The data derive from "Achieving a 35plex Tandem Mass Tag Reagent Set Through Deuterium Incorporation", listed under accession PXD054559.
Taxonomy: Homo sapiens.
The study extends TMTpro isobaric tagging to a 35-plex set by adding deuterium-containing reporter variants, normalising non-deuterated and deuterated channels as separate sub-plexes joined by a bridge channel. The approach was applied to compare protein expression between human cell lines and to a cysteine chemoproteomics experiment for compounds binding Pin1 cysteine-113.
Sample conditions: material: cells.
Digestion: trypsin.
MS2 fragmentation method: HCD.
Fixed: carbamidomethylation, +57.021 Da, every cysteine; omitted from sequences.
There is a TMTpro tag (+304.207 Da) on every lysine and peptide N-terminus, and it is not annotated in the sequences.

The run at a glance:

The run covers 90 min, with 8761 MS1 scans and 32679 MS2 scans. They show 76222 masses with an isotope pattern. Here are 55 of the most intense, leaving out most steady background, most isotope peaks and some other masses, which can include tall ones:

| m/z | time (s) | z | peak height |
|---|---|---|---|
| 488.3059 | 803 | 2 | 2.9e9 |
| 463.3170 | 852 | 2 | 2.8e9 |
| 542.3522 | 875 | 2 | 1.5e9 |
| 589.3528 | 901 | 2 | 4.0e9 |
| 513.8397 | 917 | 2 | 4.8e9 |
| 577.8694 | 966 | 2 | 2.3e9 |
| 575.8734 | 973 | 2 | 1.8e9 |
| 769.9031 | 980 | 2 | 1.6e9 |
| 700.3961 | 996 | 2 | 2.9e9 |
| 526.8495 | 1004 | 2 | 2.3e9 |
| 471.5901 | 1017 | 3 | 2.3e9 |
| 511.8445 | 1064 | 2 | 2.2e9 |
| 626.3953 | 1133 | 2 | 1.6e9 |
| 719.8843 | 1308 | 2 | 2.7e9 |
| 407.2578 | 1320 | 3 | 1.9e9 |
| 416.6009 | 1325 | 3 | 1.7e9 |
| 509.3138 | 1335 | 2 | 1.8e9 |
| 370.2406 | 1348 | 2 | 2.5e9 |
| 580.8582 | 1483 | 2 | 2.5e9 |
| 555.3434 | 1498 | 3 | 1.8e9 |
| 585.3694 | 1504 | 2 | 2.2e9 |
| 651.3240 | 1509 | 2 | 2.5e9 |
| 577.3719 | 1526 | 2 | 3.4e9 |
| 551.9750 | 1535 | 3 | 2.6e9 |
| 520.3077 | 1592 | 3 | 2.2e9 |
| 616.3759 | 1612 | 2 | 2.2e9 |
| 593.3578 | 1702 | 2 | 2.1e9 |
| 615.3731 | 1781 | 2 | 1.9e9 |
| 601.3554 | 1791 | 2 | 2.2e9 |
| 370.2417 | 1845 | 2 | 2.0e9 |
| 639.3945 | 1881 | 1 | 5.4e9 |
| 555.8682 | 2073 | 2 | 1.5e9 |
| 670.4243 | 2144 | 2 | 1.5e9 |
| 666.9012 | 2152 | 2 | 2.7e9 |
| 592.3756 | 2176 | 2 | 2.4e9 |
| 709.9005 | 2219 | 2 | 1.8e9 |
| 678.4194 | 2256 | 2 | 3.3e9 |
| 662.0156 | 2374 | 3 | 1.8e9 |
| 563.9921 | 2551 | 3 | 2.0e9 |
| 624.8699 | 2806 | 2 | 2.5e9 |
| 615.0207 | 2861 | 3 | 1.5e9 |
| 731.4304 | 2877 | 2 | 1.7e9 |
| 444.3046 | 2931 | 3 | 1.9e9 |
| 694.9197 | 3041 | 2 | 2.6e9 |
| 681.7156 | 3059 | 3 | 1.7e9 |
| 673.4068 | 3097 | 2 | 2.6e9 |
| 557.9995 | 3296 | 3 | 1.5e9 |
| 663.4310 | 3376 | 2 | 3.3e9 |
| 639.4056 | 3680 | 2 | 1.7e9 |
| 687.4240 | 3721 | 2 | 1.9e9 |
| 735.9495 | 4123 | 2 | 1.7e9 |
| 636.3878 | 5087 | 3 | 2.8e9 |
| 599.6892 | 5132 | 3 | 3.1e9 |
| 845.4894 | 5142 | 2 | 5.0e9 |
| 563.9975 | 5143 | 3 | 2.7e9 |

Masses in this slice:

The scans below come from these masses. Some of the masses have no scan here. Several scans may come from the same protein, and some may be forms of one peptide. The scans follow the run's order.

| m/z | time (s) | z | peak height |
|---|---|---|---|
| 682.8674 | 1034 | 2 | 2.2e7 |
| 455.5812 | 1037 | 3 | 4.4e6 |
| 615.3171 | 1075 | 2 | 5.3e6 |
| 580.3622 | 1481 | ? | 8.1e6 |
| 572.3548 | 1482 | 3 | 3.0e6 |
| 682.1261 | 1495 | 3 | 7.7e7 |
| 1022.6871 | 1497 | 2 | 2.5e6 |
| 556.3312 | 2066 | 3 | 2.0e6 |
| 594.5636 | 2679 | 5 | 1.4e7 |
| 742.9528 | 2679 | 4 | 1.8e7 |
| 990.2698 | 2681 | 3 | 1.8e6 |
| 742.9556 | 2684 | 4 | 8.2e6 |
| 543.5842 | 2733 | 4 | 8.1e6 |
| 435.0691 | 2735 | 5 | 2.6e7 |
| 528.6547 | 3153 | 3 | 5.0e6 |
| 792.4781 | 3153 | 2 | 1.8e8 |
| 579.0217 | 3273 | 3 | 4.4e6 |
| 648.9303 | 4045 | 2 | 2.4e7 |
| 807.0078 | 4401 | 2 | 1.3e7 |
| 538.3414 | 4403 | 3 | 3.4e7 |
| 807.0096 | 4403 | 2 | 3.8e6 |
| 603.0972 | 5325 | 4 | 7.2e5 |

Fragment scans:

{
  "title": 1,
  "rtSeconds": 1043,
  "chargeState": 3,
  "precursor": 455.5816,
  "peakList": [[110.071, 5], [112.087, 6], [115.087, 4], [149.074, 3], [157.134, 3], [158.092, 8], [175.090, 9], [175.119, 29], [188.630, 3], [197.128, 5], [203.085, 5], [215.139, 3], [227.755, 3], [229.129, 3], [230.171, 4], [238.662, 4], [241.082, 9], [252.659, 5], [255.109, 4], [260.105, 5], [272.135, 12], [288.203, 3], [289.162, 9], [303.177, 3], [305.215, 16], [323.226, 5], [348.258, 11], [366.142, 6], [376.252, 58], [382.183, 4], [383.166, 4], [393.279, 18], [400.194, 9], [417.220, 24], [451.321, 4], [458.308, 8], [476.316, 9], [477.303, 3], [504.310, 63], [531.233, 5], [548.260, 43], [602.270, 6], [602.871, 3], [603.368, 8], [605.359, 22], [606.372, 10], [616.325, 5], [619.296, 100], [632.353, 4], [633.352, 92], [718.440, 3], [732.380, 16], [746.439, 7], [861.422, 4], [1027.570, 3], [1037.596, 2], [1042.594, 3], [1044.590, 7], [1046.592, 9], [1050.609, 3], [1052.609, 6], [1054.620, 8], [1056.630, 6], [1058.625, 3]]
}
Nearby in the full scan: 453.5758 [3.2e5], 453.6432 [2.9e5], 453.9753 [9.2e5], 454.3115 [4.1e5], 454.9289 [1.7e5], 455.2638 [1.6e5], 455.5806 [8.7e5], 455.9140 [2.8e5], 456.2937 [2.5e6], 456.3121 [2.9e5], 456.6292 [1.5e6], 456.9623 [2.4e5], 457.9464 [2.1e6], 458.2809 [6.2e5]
Match: AQEIAMQNR (confidence 99%)
Protein: Methylcrotonoyl-CoA carboxylase beta chain, mitochondrial (MCCC2, Q9HCC0)
Labelled peaks:
Imm-R-NH3	112.087
y1-NH3	158.092
int(AM-CO)	175.090
y1	175.119
int(AM)	203.085
int(MQ)	260.105
y2-NH3	272.135
y2	289.162
whole tag	305.215
a1	348.258
b1	376.252
y3-NH3	400.194
y3	417.220
a2	476.316
b2	504.310
y4-NH3	531.233
y4	548.260
y5-NH3	602.270
a3	605.359
b3-NH3	616.325
y5	619.296
b3	633.352
a4	718.440
y6	732.380
b4	746.439
y7	861.422

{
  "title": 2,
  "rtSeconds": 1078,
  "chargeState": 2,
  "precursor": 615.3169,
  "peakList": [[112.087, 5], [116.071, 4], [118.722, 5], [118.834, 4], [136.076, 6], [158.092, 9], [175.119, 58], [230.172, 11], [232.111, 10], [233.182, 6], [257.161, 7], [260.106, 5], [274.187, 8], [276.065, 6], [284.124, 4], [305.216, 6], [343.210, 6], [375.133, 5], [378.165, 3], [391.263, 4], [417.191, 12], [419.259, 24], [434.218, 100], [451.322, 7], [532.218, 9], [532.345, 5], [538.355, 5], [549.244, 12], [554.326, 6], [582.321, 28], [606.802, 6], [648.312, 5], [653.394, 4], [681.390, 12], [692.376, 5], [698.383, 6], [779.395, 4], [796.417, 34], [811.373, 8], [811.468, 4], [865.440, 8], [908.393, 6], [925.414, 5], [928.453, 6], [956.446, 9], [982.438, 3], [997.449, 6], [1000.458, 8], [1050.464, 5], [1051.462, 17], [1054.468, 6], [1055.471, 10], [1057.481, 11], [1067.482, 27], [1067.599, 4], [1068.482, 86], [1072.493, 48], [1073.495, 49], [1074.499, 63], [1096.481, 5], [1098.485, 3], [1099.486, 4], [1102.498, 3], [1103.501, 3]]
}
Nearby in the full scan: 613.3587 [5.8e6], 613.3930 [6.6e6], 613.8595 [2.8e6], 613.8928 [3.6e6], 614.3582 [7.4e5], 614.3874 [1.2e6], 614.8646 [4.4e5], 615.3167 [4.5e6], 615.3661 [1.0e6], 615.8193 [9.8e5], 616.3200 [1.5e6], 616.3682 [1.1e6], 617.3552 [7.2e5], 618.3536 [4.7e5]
Match: NYVDCVR (confidence 99%)
Protein: Polycomb protein EED (EED, O75530)
Labelled peaks:
Imm-R-NH3	112.087
Imm-Y	136.076
y1-NH3	158.092
y1	175.119
int(CV-CO)	232.111
y2-NH3	257.161
int(CV)	260.106
y2	274.187
int(DC)	276.065
whole tag	305.216
int(VDC)	375.133
int(YVD)	378.165
a1	391.263
y3-NH3	417.191
b1	419.259
y3	434.218
y4-NH3	532.218
y4	549.244
a2	554.326
b2	582.321
prec-NH3^2	606.802
y5	648.312
a3	653.394
b3	681.390
b4-NH3	779.395
b4	796.417
y6	811.373
a5	928.453
b5	956.446

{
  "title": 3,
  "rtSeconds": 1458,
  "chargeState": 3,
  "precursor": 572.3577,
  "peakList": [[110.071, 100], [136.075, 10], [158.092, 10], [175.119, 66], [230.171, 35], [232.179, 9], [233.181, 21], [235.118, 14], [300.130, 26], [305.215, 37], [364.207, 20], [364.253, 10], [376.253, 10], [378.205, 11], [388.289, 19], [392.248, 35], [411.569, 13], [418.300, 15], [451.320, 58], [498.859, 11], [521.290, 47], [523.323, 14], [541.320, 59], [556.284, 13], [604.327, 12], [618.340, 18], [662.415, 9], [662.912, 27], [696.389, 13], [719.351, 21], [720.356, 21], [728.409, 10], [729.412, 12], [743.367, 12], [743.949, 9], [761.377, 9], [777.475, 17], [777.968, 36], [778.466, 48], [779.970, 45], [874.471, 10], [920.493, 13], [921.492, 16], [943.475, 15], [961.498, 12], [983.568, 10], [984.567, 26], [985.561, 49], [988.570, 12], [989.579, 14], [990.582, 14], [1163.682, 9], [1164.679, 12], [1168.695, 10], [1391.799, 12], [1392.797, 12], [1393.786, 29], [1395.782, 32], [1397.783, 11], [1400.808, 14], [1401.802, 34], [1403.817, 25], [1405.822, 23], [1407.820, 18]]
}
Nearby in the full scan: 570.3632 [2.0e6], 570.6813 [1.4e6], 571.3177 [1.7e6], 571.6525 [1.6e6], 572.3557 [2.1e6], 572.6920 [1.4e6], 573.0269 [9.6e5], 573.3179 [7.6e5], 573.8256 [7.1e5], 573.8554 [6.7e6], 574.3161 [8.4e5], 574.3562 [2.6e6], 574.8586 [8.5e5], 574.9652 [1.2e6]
Match: SPDDLKK (confidence 45%)
Protein: M-phase phosphoprotein 8 (MPHOSPH8, Q99549), if the peptide is right
Labelled peaks:
whole tag	305.215
a1	364.253
b1	392.248
y1	451.320
y3^2	498.859
b3	604.327
y6^2	662.415
b4	719.351

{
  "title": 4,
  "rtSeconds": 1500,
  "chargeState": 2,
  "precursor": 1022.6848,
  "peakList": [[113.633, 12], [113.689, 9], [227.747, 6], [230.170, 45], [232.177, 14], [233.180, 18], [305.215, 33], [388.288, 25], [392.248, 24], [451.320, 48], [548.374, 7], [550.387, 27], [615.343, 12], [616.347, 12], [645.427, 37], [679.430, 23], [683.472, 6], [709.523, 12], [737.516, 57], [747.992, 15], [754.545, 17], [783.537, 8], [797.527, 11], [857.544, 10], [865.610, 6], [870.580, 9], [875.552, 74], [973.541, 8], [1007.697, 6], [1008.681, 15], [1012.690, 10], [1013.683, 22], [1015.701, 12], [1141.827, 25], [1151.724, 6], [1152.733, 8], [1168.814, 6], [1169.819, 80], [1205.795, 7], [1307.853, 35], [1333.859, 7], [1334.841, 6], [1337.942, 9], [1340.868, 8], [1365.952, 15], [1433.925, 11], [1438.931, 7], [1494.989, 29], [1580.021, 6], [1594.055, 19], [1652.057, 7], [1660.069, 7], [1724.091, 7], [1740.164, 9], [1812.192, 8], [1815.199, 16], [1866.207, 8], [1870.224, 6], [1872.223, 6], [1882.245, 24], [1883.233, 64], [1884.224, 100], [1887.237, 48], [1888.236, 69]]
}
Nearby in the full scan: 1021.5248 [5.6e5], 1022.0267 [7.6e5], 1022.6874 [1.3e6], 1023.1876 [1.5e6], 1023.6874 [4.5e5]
Match: KKPVEVK (confidence 85%)
Protein: FACT complex subunit SSRP1 (SSRP1, Q08945)
Labelled peaks:
whole tag	305.215
y1	451.320
y2	550.387
y6-H2O^2	645.427
y3	679.430
b4^2	683.472
a1	709.523
b1	737.516
b5^2	747.992
b6^2	797.527
y5-H2O	857.544
y5	875.552
prec-H2O^2	1013.683
a2	1141.827
b2	1169.819
y6	1307.853
b5	1494.989
b6	1594.055

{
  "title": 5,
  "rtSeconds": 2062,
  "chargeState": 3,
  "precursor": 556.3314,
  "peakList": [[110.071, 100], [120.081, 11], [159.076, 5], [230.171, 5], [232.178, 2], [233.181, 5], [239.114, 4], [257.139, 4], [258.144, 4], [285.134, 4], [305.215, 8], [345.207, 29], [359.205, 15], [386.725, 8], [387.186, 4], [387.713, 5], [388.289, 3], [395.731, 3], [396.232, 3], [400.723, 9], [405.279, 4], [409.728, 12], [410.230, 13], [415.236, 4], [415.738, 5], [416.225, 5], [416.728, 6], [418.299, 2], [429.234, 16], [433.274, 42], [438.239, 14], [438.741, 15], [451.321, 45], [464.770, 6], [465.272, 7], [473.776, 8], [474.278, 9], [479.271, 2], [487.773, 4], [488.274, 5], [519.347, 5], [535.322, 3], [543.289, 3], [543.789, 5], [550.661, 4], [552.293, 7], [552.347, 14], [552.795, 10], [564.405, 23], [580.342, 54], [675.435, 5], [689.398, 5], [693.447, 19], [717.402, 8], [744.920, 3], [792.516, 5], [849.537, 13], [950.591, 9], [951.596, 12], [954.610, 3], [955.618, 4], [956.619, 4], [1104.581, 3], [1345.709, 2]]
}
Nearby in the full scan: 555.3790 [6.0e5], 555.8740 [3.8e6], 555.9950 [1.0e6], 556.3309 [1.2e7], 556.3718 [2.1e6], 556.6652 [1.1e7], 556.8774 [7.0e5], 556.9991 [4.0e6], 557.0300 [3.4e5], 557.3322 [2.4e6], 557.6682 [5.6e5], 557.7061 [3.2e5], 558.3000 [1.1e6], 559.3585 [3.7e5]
Match: QFHTGVEIK (confidence 99%)
Protein: Protein argonaute-3 (AGO3, Q9H9G7)
Labelled peaks:
Imm-H	110.071
Imm-F	120.081
int(TG)	159.076
int(HT)	239.114
int(FH-CO)	257.139
int(TGV)	258.144
int(FH)	285.134
whole tag	305.215
b3^2	359.205
int(TGVE)	387.186
b4-H2O^2	400.723
a1	405.279
b4^2	409.728
b5-H2O^2	429.234
b1	433.274
b5^2	438.239
b5^2 13C	438.741
y1	451.321
b6^2	487.773
y7-H2O^2	535.322
b7-H2O^2	543.289
prec-NH3^3	550.661
b7^2	552.293
a2	552.347
y2	564.405
b2	580.342
y3-H2O	675.435
y3	693.447
b3	717.402
y4	792.516
y5	849.537
y6	950.591

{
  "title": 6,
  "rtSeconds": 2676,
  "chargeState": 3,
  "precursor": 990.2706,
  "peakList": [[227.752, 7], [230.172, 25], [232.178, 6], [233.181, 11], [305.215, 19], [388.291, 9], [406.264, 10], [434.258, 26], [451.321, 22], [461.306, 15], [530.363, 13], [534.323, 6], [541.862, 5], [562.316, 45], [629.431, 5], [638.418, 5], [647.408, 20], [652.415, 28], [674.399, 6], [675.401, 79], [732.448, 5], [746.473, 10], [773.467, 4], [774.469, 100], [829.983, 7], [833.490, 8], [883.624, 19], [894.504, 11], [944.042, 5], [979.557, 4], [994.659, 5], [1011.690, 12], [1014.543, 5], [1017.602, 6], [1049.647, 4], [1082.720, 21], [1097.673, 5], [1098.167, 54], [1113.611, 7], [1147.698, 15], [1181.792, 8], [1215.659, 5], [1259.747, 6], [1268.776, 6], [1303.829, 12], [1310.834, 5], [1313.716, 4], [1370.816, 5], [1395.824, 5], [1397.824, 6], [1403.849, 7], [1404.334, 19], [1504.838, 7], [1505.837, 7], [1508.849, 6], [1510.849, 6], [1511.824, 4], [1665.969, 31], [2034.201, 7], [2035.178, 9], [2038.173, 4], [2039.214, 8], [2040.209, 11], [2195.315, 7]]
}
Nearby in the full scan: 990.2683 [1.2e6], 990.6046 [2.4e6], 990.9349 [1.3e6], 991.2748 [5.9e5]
Match: EQIVPKPEEEVAQKK (confidence 99%)
Protein: Large ribosomal subunit protein uL22 (RPL17, P18621)
Labelled peaks:
whole tag	305.215
a1	406.264
b1	434.258
y1	451.321
int(PK)	530.363
a2	534.323
y4^2	541.862
b2	562.316
int(VPK)	629.431
a3	647.408
b6^2	652.415
b3	675.401
a4	746.473
b4	774.469
b9^2	829.983
y9^2	833.490
y2	883.624
b10^2	894.504
b11^2	944.042
b12^2	979.557
y3-NH3	994.659
y3	1011.690
int(PKPEEE)	1014.543
y10^2	1049.647
y4	1082.720
y11^2	1098.167
y12^2	1147.698
y5	1181.792
b14^2	1259.747
b6	1303.829
y6	1310.834
y9	1665.969
y11	2195.315

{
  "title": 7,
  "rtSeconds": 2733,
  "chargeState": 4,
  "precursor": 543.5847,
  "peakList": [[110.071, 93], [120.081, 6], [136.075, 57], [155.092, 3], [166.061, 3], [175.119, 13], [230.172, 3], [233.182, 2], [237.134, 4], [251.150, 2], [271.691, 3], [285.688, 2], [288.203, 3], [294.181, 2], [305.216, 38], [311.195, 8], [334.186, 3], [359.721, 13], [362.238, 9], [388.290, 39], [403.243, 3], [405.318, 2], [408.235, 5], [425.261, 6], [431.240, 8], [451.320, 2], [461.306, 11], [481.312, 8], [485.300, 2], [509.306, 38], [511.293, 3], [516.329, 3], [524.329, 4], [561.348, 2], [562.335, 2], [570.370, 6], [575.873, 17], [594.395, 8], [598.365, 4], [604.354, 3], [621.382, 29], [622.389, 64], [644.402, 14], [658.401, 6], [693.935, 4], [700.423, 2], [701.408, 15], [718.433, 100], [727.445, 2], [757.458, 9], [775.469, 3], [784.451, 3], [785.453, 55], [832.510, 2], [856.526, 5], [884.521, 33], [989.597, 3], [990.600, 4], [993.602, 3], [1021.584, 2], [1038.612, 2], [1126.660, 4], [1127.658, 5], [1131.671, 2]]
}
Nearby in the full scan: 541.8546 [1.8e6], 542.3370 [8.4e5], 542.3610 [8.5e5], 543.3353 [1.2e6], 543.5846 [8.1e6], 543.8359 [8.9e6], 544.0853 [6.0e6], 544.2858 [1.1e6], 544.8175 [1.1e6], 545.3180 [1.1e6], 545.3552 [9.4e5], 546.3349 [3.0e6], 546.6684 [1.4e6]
Match: GFIYVHKPPVHIR (confidence 99%)
Protein: FACT complex subunit SSRP1 (SSRP1, Q08945)
Labelled peaks:
Imm-H	110.071
Imm-F	120.081
Imm-Y	136.075
y1	175.119
int(VH)	237.134
int(HI)	251.150
y2	288.203
int(PPV)	294.181
whole tag	305.216
y5^2	311.195
int(PVH)	334.186
y6^2	359.721
b1	362.238
y3-NH3	408.235
y3	425.261
int(PPVH)	431.240
a2	481.312
b7^3	485.300
b2	509.306
b6^2	511.293
y4	524.329
int(HK)	570.370
y7^2	575.873
a3	594.395
y5-NH3	604.354
y5	621.382
b3	622.389
y8^2	644.402
y9^2	693.935
y6-NH3	701.408
y6	718.433
b7^2	727.445
a4	757.458
y10^2	775.469
b4	785.453
a5	856.526
b5	884.521
b12-NH3^2	990.600
b6	1021.584

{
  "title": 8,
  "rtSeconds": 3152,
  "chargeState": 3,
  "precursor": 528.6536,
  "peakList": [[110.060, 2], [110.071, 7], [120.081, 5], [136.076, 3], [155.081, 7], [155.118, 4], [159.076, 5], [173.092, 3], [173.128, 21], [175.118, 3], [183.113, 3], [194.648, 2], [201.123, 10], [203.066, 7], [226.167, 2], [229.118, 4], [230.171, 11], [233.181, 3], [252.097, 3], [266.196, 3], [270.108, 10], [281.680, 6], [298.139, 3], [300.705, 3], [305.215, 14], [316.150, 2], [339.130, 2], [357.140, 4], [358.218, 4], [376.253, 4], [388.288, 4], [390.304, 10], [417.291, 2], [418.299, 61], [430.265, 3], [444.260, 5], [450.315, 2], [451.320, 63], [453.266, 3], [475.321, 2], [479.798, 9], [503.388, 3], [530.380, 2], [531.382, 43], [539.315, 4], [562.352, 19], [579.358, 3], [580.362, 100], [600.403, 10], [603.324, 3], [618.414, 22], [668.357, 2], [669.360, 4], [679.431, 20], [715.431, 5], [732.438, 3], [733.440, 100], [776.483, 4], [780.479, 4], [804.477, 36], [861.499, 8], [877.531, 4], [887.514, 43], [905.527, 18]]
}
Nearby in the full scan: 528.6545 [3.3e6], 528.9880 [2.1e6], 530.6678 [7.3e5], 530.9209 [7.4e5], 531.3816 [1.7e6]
Match: LLSDATVEK (confidence 99%)
Protein: Protein FAM50A (FAM50A, Q14320)
Labelled peaks:
int(AT-H2O)	155.081
int(AT)	173.092
int(LS-CO)	173.128
int(LS-H2O)	183.113
int(LS)	201.123
int(SD)	203.066
y1^2	226.167
int(VE)	229.118
y2-H2O^2	281.680
int(LSD-H2O)	298.139
whole tag	305.215
int(LSD)	316.150
a1	390.304
b1	418.299
y1	451.320
a2	503.388
b2	531.382
y2-H2O	562.352
y2	580.362
b3-H2O	600.403
b3	618.414
y3	679.431
b4-H2O	715.431
b4	733.440
a5	776.483
y4	780.479
b5	804.477
a6	877.531
b6-H2O	887.514
b6	905.527

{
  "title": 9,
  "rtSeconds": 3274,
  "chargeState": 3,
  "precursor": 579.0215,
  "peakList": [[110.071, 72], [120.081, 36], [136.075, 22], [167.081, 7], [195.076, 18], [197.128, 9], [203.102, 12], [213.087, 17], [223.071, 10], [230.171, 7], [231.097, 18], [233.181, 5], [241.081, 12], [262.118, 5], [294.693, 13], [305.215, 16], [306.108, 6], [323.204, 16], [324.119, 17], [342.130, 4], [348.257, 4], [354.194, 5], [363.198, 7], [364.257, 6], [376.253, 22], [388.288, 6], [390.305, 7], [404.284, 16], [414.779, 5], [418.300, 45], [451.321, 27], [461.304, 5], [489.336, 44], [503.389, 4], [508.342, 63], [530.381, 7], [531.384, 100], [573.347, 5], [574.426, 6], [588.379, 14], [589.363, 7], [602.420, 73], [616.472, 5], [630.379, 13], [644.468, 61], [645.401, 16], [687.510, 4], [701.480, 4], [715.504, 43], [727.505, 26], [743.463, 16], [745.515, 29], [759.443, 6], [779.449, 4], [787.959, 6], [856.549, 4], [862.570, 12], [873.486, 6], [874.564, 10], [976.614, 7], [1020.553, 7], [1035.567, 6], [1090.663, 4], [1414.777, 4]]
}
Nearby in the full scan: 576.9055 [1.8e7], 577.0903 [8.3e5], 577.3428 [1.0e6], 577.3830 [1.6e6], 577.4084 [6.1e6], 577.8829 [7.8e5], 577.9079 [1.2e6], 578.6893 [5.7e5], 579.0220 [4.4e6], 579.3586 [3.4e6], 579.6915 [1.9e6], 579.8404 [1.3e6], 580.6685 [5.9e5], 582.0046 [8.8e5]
Match: AILIFNNHGK (confidence 99%)
Protein: AP-3 complex subunit sigma-1 (AP3S1, Q92572)
Labelled peaks:
Imm-H	110.071
Imm-F	120.081
int(FN)	262.118
whole tag	305.215
y3^2	323.204
a1	348.257
b1	376.253
y1	451.321
b2	489.336
y2	508.342
prec-NH3^3	573.347
a3	574.426
b3	602.420
y3	645.401
a4	687.510
b4	715.504
y4	759.443
b5	862.570
y5	873.486
b6	976.614
y6	1020.553
b7	1090.663

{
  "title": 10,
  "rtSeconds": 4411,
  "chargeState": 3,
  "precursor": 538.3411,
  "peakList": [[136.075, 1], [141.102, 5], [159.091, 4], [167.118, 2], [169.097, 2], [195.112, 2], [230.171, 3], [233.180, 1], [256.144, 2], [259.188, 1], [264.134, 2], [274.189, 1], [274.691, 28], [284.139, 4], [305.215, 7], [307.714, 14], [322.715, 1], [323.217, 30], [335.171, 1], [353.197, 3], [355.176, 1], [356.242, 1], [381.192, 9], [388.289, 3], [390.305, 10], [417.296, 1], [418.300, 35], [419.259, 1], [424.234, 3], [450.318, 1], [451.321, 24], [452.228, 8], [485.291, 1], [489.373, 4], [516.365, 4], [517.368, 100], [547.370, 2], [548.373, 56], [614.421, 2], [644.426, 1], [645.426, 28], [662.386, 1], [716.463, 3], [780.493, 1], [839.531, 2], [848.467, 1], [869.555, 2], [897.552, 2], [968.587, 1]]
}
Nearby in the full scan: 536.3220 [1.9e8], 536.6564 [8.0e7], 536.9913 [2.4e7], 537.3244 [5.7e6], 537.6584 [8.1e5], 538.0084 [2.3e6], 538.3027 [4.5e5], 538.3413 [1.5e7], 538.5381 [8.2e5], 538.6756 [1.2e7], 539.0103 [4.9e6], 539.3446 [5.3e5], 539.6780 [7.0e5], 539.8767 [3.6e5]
Match: IVPPWAPPK (confidence 99%)
Protein: Large ribosomal subunit protein mL45 (MRPL45, Q9BRJ2)
Labelled peaks:
int(AP-CO)	141.102
Imm-W	159.091
int(PP-CO)	167.118
int(AP)	169.097
int(PP)	195.112
int(PW-CO)	256.144
y2^2	274.691
int(PW)	284.139
whole tag	305.215
y3^2	323.217
int(PWA)	355.176
int(PPW)	381.192
a1	390.305
b1	418.300
y1	451.321
int(PPWA)	452.228
a2	489.373
b2	517.368
y2	548.373
b3	614.421
y3	645.426
y4	716.463
a5	869.555
b5	897.552
b6	968.587

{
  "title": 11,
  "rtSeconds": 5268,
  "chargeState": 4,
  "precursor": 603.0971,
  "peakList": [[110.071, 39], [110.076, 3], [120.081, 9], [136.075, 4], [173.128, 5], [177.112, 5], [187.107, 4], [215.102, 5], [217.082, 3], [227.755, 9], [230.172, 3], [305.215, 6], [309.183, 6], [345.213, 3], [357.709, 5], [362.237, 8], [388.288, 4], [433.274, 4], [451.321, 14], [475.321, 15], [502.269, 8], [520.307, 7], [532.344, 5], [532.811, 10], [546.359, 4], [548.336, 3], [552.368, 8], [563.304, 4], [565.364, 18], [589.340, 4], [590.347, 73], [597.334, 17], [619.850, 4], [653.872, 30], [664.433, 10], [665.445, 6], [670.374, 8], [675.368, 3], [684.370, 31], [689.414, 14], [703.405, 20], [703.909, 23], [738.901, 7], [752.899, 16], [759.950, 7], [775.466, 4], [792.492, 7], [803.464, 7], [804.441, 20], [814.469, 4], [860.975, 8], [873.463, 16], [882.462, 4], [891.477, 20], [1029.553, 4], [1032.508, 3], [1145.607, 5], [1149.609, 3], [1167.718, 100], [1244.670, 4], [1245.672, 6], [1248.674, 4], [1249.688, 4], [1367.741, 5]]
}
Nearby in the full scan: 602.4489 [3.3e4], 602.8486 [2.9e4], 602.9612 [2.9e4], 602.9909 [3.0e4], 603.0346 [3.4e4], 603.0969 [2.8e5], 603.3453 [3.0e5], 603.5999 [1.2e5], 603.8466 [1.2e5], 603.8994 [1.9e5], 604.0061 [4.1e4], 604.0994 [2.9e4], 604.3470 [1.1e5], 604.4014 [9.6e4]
Match: GLDVDSLVIEHIQVNK, carrying a sodium ion in place of a proton (+21.982 Da) at an undetermined site (confidence 90%)
Protein: Large ribosomal subunit protein uL22 (RPL17, P18621)
Labelled peaks:
Imm-H	110.071
int(DV-CO)	187.107
int(DV)	215.102
whole tag	305.215
b1	362.237
y1	451.321
b2	475.321
y2-NH3	548.336
y2	565.364
b3	590.347
y7^2	597.334
y8^2	653.872
y3	664.433
b4	689.414
y9^2	703.405
y9^2 13C	703.909
b11^2	752.899
y10^2	759.950
y4-NH3	775.466
y4	792.492
y11^2	803.464
b5	804.441
y12^2	860.975
b13^2	873.463
b6	891.477
b10	1367.741

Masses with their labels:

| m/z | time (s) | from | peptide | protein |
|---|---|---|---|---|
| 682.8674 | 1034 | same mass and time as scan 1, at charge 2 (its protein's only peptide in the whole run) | AQEIAMQNR | MCCC2 (rests on one peptide) |
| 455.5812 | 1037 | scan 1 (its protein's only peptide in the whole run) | AQEIAMQNR | MCCC2 (rests on one peptide) |
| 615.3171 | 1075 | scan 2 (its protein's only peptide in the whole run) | NYVDCVR | EED (rests on one peptide) |
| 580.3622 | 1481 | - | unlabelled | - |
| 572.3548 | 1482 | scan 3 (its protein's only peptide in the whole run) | SPDDLKK (only a guess) | MPHOSPH8, if the peptide is right (rests on one peptide) |
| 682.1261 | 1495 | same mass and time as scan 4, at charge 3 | KKPVEVK | SSRP1 |
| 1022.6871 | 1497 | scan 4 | KKPVEVK | SSRP1 |
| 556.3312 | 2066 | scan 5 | QFHTGVEIK | AGO3 |
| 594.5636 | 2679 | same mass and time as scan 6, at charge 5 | EQIVPKPEEEVAQKK | RPL17 |
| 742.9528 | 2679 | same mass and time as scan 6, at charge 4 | EQIVPKPEEEVAQKK | RPL17 |
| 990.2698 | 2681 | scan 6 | EQIVPKPEEEVAQKK | RPL17 |
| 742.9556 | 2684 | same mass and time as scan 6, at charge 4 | EQIVPKPEEEVAQKK | RPL17 |
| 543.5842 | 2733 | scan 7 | GFIYVHKPPVHIR | SSRP1 |
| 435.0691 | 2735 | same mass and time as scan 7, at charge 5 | GFIYVHKPPVHIR | SSRP1 |
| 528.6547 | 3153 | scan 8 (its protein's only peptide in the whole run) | LLSDATVEK | FAM50A (rests on one peptide) |
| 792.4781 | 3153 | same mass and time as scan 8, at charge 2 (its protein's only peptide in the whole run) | LLSDATVEK | FAM50A (rests on one peptide) |
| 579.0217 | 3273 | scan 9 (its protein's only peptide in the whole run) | AILIFNNHGK | AP3S1 (rests on one peptide) |
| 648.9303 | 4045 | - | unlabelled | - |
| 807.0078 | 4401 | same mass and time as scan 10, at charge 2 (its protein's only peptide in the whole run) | IVPPWAPPK | MRPL45 (rests on one peptide) |
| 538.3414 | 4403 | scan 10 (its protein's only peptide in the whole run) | IVPPWAPPK | MRPL45 (rests on one peptide) |
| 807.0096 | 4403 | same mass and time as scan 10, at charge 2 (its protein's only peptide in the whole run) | IVPPWAPPK | MRPL45 (rests on one peptide) |
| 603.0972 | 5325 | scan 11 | GLDVDSLVIEHIQVNK + a sodium ion in place of a proton (+21.982 Da) (site open) | RPL17 |

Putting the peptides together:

- Scans 4 and 7: 2 peptides of FACT complex subunit SSRP1 (SSRP1, Q08945). These scans cover residues 358-370 and 533-539 of its 709 residues.
- Scans 6 and 11: 2 peptides of Large ribosomal subunit protein uL22 (RPL17, P18621). These scans cover residues 106-121 and 154-168 of its 184 residues.